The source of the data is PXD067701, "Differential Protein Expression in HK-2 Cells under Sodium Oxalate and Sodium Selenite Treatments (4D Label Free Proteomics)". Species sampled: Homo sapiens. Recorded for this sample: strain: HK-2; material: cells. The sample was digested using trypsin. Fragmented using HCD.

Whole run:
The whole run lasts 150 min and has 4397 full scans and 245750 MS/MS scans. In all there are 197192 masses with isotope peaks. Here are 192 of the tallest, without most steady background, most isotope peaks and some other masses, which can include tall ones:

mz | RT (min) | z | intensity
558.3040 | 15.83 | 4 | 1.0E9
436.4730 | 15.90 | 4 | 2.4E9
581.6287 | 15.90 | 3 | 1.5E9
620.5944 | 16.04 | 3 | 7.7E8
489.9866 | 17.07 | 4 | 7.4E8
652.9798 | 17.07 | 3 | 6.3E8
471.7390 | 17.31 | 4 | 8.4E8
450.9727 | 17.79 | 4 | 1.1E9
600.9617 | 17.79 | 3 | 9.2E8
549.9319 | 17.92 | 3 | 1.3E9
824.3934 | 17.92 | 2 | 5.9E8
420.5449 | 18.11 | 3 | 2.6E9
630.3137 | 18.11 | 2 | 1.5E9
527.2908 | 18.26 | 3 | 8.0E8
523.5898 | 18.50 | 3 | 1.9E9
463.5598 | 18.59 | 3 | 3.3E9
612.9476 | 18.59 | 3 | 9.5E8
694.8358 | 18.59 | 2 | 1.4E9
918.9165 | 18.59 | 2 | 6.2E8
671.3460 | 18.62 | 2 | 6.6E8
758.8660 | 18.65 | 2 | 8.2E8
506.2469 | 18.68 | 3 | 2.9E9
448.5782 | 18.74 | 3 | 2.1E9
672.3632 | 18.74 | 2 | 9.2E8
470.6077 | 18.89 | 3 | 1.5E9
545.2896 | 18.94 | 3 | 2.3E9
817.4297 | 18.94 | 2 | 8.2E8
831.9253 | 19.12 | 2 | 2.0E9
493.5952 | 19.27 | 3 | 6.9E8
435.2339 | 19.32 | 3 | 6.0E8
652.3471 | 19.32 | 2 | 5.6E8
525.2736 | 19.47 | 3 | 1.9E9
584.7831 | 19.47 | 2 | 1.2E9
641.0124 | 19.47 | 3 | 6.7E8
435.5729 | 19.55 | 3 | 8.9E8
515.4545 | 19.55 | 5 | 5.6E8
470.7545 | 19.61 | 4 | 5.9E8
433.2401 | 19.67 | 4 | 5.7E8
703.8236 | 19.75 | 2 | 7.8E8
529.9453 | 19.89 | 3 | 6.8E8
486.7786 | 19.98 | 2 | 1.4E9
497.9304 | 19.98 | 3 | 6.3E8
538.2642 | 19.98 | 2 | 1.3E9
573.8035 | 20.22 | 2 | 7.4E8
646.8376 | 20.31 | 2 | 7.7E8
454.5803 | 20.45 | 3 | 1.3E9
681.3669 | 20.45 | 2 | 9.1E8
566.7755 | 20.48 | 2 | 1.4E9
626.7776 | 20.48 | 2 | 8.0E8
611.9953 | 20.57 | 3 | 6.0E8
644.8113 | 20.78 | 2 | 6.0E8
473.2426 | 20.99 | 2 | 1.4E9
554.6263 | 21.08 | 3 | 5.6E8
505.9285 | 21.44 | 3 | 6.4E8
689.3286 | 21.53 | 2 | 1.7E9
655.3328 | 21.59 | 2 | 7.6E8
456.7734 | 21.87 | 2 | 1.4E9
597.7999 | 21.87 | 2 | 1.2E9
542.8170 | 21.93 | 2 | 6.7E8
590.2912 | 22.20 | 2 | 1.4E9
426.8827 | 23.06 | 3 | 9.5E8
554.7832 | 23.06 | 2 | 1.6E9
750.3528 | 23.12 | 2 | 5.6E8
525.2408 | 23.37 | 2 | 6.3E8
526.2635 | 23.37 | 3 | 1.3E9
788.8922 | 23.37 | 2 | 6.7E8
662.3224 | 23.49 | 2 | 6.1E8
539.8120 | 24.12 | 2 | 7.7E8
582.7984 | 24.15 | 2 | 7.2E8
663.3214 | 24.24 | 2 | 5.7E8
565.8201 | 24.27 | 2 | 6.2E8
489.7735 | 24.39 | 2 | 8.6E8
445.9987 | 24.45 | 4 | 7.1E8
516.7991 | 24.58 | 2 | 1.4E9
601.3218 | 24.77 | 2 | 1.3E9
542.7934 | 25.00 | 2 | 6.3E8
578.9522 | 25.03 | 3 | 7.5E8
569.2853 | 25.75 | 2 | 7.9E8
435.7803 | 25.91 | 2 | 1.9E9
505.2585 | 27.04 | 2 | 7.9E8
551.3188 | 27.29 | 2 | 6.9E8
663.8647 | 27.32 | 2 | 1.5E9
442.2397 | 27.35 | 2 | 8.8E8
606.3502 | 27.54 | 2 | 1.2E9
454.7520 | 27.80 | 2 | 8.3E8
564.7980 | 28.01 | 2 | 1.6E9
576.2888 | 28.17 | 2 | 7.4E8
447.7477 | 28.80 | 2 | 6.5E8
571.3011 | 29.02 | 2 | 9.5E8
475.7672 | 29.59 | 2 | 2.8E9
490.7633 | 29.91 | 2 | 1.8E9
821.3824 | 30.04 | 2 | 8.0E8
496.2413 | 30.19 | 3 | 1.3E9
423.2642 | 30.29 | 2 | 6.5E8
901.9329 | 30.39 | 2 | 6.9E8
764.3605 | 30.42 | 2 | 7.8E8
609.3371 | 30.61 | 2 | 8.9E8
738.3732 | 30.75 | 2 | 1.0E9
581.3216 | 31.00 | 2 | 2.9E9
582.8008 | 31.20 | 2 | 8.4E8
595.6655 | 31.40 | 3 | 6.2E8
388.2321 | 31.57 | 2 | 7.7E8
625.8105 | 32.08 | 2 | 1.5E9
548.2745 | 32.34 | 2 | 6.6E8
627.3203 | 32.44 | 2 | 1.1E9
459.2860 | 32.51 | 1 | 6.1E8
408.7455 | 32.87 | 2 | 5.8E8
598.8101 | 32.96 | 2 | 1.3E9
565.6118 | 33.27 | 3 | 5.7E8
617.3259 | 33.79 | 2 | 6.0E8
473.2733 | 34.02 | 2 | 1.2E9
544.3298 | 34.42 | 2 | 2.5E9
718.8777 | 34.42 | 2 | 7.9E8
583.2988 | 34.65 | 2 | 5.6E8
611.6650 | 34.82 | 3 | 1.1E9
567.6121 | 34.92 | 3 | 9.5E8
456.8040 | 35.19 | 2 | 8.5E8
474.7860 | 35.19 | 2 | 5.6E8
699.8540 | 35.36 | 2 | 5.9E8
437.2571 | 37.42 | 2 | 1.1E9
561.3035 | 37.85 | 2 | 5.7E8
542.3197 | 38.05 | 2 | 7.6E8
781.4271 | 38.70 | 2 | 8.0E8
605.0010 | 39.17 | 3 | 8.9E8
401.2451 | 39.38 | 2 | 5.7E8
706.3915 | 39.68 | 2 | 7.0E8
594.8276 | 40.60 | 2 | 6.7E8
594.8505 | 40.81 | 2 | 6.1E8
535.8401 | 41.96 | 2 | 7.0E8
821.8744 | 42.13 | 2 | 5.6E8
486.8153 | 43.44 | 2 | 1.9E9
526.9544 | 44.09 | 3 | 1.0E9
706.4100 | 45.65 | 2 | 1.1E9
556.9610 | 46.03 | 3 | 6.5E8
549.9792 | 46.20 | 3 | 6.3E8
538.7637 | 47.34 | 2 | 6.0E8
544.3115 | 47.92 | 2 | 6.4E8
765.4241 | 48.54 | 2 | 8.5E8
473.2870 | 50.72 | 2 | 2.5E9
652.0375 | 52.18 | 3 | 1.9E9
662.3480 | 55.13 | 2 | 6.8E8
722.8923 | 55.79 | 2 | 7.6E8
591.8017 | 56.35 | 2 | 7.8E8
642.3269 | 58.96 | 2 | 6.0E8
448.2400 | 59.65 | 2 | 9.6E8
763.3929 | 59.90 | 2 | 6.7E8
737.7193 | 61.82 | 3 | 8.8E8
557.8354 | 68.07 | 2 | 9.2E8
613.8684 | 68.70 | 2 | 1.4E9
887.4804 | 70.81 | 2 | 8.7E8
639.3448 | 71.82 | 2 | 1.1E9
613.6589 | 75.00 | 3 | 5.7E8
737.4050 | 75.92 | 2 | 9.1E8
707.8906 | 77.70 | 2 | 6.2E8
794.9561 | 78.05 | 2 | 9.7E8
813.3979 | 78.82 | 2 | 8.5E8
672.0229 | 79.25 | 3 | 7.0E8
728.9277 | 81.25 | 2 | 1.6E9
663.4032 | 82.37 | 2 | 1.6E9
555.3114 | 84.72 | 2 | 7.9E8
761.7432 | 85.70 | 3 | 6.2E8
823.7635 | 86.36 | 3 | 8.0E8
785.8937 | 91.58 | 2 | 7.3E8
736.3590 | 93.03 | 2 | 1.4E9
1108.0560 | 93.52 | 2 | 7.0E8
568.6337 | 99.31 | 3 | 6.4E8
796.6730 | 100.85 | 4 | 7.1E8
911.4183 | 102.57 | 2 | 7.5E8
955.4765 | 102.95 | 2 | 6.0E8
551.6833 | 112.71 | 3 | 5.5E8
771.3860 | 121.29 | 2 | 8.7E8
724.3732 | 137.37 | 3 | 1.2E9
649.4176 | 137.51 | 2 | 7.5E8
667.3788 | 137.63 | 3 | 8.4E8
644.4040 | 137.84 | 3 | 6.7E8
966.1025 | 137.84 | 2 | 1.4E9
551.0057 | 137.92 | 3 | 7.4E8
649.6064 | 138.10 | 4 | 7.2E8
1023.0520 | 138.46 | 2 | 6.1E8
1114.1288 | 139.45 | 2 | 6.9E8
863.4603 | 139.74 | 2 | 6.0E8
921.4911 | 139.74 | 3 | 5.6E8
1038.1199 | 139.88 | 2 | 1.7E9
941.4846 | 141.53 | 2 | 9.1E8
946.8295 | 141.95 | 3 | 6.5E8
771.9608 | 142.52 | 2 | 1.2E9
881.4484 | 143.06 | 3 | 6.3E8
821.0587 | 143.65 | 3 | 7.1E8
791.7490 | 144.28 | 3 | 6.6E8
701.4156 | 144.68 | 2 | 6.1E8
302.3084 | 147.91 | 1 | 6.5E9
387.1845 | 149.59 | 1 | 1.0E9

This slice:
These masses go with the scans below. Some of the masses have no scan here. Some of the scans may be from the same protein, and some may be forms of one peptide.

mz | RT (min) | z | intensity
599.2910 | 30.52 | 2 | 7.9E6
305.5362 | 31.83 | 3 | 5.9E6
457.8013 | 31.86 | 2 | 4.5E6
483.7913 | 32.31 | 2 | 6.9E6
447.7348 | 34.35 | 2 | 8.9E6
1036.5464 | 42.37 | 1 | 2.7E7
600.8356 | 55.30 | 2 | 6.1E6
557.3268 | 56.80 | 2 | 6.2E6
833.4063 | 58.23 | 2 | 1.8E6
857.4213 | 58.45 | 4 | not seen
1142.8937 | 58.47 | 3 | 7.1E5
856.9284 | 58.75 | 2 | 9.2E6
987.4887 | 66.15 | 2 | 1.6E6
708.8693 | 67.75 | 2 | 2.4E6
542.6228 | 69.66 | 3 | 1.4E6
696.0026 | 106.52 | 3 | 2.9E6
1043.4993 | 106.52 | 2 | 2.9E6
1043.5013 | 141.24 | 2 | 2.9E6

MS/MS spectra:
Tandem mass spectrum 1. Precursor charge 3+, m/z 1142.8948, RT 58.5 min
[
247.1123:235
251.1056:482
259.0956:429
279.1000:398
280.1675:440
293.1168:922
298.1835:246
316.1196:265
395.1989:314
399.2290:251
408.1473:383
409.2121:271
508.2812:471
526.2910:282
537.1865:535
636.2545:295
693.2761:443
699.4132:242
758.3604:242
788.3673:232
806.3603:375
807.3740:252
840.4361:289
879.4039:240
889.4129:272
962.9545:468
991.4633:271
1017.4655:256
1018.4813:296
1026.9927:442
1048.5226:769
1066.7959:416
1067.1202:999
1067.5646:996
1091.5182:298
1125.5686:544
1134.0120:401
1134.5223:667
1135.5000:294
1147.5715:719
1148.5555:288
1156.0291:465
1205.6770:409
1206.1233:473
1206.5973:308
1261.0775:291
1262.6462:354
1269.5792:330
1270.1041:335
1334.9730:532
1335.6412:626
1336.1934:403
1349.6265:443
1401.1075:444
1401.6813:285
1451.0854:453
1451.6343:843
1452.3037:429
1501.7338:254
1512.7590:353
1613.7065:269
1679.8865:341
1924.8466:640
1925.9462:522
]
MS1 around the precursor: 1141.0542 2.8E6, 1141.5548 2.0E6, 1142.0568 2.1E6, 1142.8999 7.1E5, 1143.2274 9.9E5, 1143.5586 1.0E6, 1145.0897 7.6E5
Best candidate: IDPTVTMMQVEEKPDVTYSDVGGC(cam)KEQIEK
Certainty: probable, 90%
Ions assigned: 1048.52 y9, 1147.57 y10, 508.28 b5-H2O, 962.95 y17²⁺, 1156.03 y20²⁺, 1349.63 y12, 1026.99 y18²⁺, 1091.52 y19²⁺, 1018.48 y18-NH3²⁺, 1261.08 y22-NH3²⁺, 526.29 b5, 889.41 b8, 409.21 b4-H2O, 1017.47 b9, 807.37 y14²⁺, 758.36 b7

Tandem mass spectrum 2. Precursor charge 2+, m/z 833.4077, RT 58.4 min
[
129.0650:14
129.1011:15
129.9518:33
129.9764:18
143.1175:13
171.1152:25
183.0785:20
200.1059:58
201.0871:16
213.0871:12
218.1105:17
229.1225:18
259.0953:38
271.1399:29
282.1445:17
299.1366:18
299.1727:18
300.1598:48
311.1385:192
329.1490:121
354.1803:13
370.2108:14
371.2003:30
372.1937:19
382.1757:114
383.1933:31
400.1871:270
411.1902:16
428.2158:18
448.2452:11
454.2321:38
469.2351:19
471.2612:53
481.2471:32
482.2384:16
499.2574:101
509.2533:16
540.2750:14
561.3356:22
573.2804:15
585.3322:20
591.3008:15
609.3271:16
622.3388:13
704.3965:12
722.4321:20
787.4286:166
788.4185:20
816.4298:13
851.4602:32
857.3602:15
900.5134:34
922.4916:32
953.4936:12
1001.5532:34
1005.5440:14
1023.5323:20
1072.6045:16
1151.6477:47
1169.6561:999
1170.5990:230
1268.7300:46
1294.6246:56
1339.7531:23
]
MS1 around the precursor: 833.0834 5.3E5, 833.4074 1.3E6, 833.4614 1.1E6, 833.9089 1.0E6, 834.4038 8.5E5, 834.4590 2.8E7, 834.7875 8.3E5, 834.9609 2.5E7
Best candidate: EEIPDETMVIGNYR
Certainty: favoured, 65%
Could also be: none of these (outside chance, 35%)
Ions assigned: 1294.62 y11, 259.10 b2, 469.24 b4, 509.25 y4, 622.34 y5, 953.49 y8

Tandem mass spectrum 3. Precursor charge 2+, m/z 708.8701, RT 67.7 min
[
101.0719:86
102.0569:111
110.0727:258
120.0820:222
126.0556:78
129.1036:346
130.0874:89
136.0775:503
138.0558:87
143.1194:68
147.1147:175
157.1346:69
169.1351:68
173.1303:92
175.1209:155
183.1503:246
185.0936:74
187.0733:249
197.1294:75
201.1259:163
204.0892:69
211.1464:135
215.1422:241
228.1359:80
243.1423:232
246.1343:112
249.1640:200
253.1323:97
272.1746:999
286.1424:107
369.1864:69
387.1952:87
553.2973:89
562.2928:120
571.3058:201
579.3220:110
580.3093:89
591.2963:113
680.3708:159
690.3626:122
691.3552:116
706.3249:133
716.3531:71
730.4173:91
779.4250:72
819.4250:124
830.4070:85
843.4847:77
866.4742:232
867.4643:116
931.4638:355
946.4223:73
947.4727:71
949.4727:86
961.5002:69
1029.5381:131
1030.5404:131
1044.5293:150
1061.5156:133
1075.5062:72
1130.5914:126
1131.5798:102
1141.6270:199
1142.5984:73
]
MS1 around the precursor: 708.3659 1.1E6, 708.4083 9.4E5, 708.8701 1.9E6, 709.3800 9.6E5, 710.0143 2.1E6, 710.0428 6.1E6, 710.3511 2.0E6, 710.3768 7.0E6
Best candidate: ELINQLDGFDPR
Certainty: secure, 99%
Ions assigned: 272.17 y2, 215.14 a2, 120.08 imm F, 175.12 y1, 1061.52 y9, 706.32 y6, 1030.54 b9, 591.30 y5, 102.06 a1, 286.14 int(LDG), 580.31 b5-H2O, 101.07 imm Q, 947.47 y8

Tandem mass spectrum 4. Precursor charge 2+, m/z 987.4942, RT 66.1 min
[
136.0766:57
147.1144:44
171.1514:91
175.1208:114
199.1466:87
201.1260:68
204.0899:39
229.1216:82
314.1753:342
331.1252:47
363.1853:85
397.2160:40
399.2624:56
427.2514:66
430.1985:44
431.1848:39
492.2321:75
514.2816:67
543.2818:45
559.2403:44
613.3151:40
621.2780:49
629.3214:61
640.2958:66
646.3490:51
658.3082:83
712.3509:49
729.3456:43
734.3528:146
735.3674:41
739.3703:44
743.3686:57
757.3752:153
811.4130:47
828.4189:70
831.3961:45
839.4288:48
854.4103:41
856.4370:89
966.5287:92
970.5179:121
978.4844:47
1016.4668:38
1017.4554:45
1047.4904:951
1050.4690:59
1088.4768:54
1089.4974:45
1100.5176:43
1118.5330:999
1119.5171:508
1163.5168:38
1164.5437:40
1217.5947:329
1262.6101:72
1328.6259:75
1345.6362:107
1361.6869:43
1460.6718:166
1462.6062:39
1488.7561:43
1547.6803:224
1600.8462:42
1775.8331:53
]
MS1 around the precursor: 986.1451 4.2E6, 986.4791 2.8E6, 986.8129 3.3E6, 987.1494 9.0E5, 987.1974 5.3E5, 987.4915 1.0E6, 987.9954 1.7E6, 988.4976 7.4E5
Best candidate: VVDLSDQVAPTDIEEGMR
Certainty: secure, 99%
Ions assigned: 1118.53 y10, 1047.49 y9, 314.18 b3, 1217.59 y11, 1547.68 y14, 1460.67 y13, 757.38 b7, 734.35 y6, 175.12 y1, 1345.64 y12, 171.15 a2, 856.44 b8, 199.15 b2, 363.19 y3, 229.12 int(DL), 492.23 y4, 1328.63 y12-NH3, 201.13 int(LS), 514.28 b5, 427.25 b4, 629.32 b6, 399.26 a4, 1775.83 y16, 621.28 y5, 839.43 b8-NH3, 978.48 precursor-H2O²⁺, 739.37 b7-H2O, 430.20 int(SDQV), 1100.52 y10-H2O, 431.18 int(DLSD)

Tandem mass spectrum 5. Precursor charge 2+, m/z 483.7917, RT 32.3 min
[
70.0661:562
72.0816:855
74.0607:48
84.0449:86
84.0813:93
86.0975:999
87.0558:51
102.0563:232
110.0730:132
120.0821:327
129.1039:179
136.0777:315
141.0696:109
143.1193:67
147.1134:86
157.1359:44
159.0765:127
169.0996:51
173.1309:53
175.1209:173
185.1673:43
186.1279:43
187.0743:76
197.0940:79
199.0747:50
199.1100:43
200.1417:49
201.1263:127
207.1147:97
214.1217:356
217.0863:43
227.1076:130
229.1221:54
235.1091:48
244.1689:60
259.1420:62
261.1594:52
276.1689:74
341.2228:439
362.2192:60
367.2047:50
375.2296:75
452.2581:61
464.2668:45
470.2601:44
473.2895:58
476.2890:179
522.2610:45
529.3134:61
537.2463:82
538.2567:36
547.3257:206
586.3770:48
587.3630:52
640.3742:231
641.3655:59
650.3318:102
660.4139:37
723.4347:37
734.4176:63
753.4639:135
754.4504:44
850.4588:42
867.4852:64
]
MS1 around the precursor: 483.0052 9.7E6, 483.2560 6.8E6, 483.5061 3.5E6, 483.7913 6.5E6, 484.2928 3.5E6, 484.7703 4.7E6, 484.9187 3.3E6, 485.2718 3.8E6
Best candidate: VNLGIEPPK
Certainty: secure, 99%
Ions assigned: 86.10 imm L/I, 72.08 imm V, 70.07 imm P, 341.22 y3, 214.12 b2, 102.06 imm E, 640.37 y6, 129.10 y1-H2O, 753.46 y7, 227.11 int(EP), 84.08 imm K-NH3, 147.11 y1, 84.04 imm E-H2O, 197.09 b2-NH3, 867.49 y8, 452.26 y4-H2O, 244.17 y2, 87.06 imm N, 367.20 b4-NH3, 470.26 y4, 199.11 int(EP-CO), 186.13 a2, 850.46 y8-NH3

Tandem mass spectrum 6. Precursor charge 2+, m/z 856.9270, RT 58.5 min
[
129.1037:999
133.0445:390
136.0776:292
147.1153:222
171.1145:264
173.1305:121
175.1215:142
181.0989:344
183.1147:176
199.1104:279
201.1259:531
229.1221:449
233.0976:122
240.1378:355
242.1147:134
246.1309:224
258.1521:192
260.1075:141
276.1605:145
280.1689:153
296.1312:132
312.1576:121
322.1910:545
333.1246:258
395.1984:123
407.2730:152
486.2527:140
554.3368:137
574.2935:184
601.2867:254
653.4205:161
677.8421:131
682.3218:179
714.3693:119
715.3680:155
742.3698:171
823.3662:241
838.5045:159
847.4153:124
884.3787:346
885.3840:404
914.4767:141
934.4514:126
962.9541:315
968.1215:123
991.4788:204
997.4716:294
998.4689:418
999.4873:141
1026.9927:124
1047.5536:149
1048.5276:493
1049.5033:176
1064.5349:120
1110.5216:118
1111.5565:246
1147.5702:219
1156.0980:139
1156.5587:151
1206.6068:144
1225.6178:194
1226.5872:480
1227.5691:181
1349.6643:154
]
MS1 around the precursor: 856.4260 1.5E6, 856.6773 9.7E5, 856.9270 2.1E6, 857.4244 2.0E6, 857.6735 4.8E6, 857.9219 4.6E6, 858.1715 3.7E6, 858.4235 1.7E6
Best candidate: VTYSDVGGC(cam)KEQIEK
Certainty: secure, 99%
Ions assigned: 129.10 y1-H2O, 201.13 b2, 1048.53 y9, 133.04 imm C(cam), 136.08 imm Y, 147.12 y1, 1147.57 y10, 991.48 y8, 574.29 y10²⁺, 183.11 b2-H2O, 1349.66 y12, 276.16 y2, 934.45 y7, 173.13 a2

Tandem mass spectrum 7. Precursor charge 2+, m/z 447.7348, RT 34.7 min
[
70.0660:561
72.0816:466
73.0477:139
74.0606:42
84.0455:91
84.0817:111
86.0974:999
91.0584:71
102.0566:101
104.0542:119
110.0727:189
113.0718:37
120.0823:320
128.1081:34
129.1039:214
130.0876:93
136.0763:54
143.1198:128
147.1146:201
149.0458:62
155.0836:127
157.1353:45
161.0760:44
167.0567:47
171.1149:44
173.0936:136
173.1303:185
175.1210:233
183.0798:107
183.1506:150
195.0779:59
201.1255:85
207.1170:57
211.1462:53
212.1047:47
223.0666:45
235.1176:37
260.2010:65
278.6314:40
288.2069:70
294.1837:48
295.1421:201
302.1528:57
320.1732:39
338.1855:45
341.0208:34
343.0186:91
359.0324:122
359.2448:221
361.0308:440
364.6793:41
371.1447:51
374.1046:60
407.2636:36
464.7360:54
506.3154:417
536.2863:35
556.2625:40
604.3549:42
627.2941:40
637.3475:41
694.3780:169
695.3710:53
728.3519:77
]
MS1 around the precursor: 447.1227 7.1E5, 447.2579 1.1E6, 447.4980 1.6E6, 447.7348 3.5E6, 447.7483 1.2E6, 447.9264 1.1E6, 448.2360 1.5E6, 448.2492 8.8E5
Best candidate: EAGMFAIR
Certainty: secure, 99%
Ions assigned: 86.10 imm L/I, 506.32 y4, 120.08 imm F, 175.12 y1, 359.24 y3, 694.38 y6, 173.09 a2, 104.05 imm M, 183.08 b2-H2O, 102.06 a1, 84.05 imm E-H2O, 288.21 y2, 371.14 b4-H2O

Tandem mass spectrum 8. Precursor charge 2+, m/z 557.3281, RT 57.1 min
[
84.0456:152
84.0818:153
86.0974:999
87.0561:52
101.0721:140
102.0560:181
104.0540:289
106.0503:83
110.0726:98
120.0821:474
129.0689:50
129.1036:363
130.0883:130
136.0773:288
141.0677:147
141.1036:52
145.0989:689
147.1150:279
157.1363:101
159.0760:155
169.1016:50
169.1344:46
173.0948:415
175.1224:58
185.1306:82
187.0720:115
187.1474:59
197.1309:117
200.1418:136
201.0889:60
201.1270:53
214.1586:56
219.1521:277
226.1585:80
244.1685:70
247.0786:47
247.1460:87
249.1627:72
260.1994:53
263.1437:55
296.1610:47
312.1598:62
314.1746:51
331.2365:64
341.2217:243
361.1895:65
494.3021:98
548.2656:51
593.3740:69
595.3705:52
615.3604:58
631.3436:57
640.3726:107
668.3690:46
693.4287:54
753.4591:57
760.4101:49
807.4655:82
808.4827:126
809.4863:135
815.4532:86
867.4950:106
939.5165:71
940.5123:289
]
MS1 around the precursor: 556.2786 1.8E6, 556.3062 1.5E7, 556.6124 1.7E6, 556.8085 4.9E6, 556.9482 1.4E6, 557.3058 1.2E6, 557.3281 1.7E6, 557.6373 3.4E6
Relative to scan 5, this peptide measures about 147.07 Da heavier. Recurring here: that scan's y1, y2, y3, y6, y7 and y8. Moved by the same mass: that scan's b2 to 361.19 (b3 here).
Best candidate: FVNLGIEPPK
Certainty: secure, 99%
Ions assigned: 86.10 imm L/I, 120.08 imm F, 129.10 y1-H2O, 147.12 y1, 219.15 a2, 341.22 y3, 102.06 imm E, 84.08 imm K-NH3, 84.05 imm E-H2O, 130.09 y1-NH3, 640.37 y6, 867.50 y8, 247.15 b2, 226.16 y2-H2O, 244.17 y2, 361.19 b3, 753.46 y7, 87.06 imm N

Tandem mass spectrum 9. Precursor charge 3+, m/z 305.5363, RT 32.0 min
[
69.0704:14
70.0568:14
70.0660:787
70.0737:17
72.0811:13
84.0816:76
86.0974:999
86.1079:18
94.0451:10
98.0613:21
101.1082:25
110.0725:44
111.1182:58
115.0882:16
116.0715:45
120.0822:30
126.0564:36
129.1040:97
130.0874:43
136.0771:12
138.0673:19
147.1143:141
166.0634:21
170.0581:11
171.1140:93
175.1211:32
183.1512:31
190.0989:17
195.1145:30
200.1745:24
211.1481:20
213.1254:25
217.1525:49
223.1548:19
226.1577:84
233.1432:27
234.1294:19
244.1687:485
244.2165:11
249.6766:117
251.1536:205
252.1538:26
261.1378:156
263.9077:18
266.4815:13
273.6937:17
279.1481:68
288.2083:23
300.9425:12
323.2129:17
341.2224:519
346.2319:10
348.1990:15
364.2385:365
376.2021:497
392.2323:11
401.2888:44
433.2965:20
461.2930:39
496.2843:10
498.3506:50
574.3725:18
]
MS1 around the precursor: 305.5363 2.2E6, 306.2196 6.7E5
Best candidate: IHIPLPPK
Certainty: secure, 99%
Ions assigned: 86.10 imm L/I, 70.07 imm P, 341.22 y3, 244.17 y2, 364.24 b3, 251.15 b2, 147.11 y1, 129.10 y1-H2O, 171.11 y3²⁺, 226.16 y2-H2O, 84.08 imm K-NH3, 110.07 imm H, 130.09 y1-NH3, 461.29 b4, 183.15 int(IP-CO), 195.11 int(PP), 233.14 b2-H2O, 101.11 imm K, 211.15 int(IP), 433.30 a4, 223.15 a2, 574.37 b5, 323.21 y3-H2O, 346.23 b3-H2O

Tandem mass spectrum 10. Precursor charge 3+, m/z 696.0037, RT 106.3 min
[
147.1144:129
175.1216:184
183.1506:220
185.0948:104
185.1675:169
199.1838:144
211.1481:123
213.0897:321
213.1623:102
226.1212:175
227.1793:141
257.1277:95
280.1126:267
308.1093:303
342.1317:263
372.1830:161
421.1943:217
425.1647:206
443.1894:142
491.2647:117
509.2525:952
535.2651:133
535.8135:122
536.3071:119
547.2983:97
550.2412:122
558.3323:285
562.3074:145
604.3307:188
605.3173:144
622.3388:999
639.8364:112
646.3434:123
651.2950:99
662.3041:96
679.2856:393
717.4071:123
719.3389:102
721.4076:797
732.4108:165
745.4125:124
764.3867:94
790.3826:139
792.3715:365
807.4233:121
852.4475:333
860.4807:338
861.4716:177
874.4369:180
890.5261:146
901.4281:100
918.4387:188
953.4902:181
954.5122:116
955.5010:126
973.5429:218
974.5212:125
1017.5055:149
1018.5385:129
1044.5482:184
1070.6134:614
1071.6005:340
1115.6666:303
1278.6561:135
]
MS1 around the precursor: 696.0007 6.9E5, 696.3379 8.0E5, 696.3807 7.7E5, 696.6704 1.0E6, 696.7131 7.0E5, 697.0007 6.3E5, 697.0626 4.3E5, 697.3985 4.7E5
Best candidate: C(cam)FIEEIPDETMVIGNYR
Certainty: secure, 99%
Ions assigned: 622.34 y5, 509.25 y4, 721.41 y6, 679.29 b5, 792.37 b6, 852.45 y7, 308.11 b2, 280.11 a2, 342.13 int(PDE), 421.19 b3, 175.12 y1, 953.49 y8, 372.18 int(IEE), 605.32 y5-NH3, 550.24 b4

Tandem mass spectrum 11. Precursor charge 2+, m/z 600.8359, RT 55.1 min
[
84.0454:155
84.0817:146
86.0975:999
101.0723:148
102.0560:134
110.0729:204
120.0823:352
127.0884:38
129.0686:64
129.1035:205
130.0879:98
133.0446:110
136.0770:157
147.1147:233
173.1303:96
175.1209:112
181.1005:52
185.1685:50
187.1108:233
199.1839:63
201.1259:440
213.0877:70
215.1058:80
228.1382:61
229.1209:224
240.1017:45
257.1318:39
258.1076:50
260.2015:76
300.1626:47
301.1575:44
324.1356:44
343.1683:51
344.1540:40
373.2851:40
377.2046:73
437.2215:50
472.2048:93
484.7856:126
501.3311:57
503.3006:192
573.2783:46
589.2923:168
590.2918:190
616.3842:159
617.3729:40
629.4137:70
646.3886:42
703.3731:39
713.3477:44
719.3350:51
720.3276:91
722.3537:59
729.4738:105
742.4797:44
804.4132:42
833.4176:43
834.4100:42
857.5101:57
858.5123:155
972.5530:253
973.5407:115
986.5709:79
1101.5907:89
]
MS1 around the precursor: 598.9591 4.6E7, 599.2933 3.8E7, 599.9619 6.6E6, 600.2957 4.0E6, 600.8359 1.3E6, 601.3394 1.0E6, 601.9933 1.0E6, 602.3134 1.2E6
Best candidate: VEDDIQQLLK
Certainty: secure, 99%
Ions assigned: 86.10 imm L/I, 201.13 a2, 972.55 y8, 147.11 y1, 229.12 b2, 129.10 y1-H2O, 84.05 imm E-H2O, 101.07 imm Q, 84.08 imm K-NH3, 102.06 imm E, 130.09 y1-NH3, 1101.59 y9, 260.20 y2, 629.41 y5, 501.33 y4, 857.51 y7, 742.48 y6, 344.15 b3, 373.29 y3

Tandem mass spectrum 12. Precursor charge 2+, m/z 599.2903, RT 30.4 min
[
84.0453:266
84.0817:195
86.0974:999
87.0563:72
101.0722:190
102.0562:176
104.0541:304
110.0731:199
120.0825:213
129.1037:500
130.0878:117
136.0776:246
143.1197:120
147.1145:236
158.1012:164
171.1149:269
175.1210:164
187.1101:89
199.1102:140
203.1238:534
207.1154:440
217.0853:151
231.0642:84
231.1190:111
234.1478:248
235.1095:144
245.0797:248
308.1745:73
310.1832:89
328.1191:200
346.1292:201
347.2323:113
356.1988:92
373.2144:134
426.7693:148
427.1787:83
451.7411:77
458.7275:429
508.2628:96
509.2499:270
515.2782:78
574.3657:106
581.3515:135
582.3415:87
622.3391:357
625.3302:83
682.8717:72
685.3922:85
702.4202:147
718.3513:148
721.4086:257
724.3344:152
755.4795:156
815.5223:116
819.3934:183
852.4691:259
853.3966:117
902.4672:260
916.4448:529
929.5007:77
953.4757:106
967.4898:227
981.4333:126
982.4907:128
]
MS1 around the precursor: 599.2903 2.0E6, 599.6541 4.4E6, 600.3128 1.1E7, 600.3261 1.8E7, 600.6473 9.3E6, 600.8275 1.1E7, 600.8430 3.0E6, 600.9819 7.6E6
Against scan 10, this peptide measures about 888.42 Da lighter. The peaks in common include scan 10's y1, y4, y5 and y6.
Best candidate: DETMVIGNYR
Certainty: secure, 99%
Ions assigned: 86.10 imm L/I, 622.34 y5, 104.05 imm M, 509.25 y4, 84.05 imm E-H2O, 721.41 y6, 245.08 b2, 136.08 imm Y, 346.13 b3, 328.12 b3-H2O, 102.06 imm E, 175.12 y1, 217.09 a2, 87.06 imm N

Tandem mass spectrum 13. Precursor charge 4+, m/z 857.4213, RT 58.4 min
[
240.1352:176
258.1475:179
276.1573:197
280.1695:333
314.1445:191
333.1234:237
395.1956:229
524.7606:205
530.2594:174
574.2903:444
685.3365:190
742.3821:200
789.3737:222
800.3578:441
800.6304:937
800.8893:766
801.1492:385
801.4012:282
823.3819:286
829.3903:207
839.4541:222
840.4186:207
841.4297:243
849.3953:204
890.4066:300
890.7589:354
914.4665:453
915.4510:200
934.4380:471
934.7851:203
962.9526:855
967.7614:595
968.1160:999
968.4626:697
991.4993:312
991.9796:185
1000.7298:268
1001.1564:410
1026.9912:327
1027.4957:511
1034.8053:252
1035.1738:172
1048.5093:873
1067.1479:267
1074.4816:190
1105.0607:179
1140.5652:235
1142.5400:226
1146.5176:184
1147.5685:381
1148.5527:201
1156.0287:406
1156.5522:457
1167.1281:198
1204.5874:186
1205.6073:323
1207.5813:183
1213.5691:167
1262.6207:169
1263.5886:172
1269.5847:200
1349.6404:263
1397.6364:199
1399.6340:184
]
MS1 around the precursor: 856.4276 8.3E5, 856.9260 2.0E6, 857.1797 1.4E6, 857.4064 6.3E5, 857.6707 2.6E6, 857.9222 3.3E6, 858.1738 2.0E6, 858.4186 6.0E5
Same neutral mass as scan 1, at another charge and at about the same time. Recurring here: scan 1's y9, y10, y12, y17²⁺, y18²⁺ and y20²⁺.
Best candidate: IDPTVTMMQVEEKPDVTYSDVGGC(cam)KEQIEK
Certainty: probable, 90%
Ions assigned: 1048.51 y9, 962.95 y17²⁺, 1027.50 y18²⁺ iso1, 574.29 y10²⁺, 1156.03 y20²⁺, 1147.57 y10, 1026.99 y18²⁺, 991.50 y8, 890.41 y23³⁺, 1349.64 y12, 524.76 y9²⁺, 849.40 b15-NH3²⁺, 1269.58 y22²⁺, 276.16 y2, 1074.48 b19-NH3²⁺, 258.15 y2-H2O, 1262.62 y11

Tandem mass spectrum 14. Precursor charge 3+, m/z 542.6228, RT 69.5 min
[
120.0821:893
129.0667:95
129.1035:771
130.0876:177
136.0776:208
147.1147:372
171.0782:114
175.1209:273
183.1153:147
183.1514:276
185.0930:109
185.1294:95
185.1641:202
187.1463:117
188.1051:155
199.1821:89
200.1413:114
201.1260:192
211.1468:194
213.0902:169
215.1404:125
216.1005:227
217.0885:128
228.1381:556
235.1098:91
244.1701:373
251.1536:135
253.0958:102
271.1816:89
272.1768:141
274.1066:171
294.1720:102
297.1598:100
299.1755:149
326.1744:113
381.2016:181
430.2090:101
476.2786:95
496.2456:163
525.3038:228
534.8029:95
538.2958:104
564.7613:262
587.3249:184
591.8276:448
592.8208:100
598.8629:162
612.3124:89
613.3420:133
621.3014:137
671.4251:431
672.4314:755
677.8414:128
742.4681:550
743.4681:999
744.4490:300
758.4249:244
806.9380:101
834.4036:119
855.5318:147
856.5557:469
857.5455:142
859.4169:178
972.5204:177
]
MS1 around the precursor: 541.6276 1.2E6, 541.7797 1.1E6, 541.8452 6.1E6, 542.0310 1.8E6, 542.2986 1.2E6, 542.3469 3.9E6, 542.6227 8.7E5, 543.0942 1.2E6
Best candidate: NTDLPLLDMHTVTR
Certainty: probable, 90%
Ions assigned: 591.83 y10²⁺, 175.12 y1, 216.10 b2, 859.42 y7, 972.52 y8, 188.11 a2, 613.34 y5, 430.21 y7²⁺, 476.28 y4

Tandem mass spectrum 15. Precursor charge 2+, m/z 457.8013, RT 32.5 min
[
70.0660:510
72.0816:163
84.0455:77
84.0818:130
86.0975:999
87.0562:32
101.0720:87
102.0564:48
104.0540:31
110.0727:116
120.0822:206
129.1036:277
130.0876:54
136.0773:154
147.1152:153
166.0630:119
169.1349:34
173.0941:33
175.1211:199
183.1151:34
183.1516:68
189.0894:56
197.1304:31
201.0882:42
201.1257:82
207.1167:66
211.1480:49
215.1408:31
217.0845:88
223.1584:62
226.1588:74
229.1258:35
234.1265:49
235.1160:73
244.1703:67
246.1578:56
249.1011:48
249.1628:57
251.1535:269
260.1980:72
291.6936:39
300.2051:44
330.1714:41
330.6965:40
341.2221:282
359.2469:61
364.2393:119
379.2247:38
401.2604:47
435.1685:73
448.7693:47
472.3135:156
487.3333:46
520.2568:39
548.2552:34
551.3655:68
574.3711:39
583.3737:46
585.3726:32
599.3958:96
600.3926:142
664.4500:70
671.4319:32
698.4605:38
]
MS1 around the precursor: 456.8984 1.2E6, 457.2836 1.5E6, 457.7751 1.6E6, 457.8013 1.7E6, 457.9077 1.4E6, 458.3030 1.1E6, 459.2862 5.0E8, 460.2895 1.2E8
Same neutral mass as scan 9, at another charge and at about the same time. The peaks in common include scan 9's b2, b3, b5, y1, y2 and y3.
Best candidate: IHIPLPPK
Certainty: secure, 98%
Ions assigned: 86.10 imm L/I, 70.07 imm P, 341.22 y3, 129.10 y1-H2O, 251.15 b2, 147.12 y1, 84.08 imm K-NH3, 364.24 b3, 110.07 imm H, 226.16 y2-H2O, 664.45 y6, 551.37 y5, 183.15 int(IP-CO), 244.17 y2, 223.16 a2, 130.09 y1-NH3, 211.15 int(IP), 401.26 y7²⁺, 574.37 b5, 671.43 b6

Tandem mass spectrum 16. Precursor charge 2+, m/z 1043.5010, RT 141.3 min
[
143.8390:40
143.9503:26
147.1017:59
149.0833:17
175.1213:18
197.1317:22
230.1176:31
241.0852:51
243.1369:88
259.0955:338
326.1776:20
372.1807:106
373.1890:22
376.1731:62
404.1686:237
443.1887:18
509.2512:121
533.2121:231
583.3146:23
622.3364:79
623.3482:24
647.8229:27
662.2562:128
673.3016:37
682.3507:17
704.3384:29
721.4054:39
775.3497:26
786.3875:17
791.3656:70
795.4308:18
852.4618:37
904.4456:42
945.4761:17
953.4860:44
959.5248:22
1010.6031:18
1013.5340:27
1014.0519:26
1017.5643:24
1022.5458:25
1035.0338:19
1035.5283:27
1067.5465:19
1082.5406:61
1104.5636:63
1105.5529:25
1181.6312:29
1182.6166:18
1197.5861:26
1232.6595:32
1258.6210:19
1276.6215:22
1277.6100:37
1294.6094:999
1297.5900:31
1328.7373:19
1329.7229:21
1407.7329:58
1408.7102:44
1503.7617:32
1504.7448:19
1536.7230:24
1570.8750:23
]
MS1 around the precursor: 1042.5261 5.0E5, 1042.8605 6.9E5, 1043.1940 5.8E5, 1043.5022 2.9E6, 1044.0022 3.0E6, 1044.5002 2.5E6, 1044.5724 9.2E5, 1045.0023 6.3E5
Same neutral mass as scan 10, at another charge, but 35 min later. Shared peaks include that scan's y1, y4, y5, y6, y7 and y8.
Best candidate: C(cam)FIEEIPDETMVIGNYR
Certainty: secure, 99%
Ions assigned: 1294.61 y11, 509.25 y4, 372.18 int(IEE), 622.34 y5, 1082.54 y9, 1407.73 y12, 953.49 y8, 721.41 y6, 852.46 y7, 1277.61 y11-NH3, 704.34 y12²⁺, 647.82 y11²⁺, 1197.59 y10, 1536.72 y13, 1276.62 y11-H2O, 175.12 y1

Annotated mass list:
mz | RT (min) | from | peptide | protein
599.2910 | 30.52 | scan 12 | DETMVIGNYR | TMED9 (or a close relative)
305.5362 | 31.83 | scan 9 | IHIPLPPK | PSMC2
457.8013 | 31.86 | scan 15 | IHIPLPPK | PSMC2
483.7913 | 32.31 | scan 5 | VNLGIEPPK | PSMC2
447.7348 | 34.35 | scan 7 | EAGMFAIR | PSMC2 (or a close relative)
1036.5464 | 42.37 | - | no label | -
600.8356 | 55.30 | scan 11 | VEDDIQQLLK | PSMC2
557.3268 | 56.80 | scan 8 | FVNLGIEPPK | PSMC2
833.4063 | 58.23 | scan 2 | EEIPDETMVIGNYR (uncertain) | TMED9 (or a close relative), if the peptide is right
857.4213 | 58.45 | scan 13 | IDPTVTMMQVEEKPDVTYSDVGGC(cam)KEQIEK | PSMC2
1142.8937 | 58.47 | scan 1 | IDPTVTMMQVEEKPDVTYSDVGGC(cam)KEQIEK | PSMC2
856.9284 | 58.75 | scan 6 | VTYSDVGGC(cam)KEQIEK | PSMC2
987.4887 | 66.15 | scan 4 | VVDLSDQVAPTDIEEGMR | PSMC2
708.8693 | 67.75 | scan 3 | ELINQLDGFDPR | PSMC2
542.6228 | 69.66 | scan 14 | NTDLPLLDMHTVTR | GCC2
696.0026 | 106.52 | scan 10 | C(cam)FIEEIPDETMVIGNYR | TMED9 (or a close relative)
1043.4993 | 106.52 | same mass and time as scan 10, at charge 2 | C(cam)FIEEIPDETMVIGNYR | TMED9 (or a close relative)
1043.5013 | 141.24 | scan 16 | C(cam)FIEEIPDETMVIGNYR | TMED9 (or a close relative)

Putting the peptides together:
- Scans 1, 3, 4, 5, 6, 7, 8, 9, 11, 13 and 15: 9 peptides of 26S proteasome regulatory subunit 7 (PSMC2, P35998). These scans cover residues 48-57, 122-139, 149-186, 201-210, 301-312 and 391-398 of its 433 residues. 1 of the peptides could also come from a close relative.
- Scans 10, 12 and 16: 2 peptides of Transmembrane emp24 domain-containing protein 9 (TMED9, Q9BVK6). These scans cover residues 49-65 of its 235 residues. Each could also come from a close relative. Scan 2 may belong here too.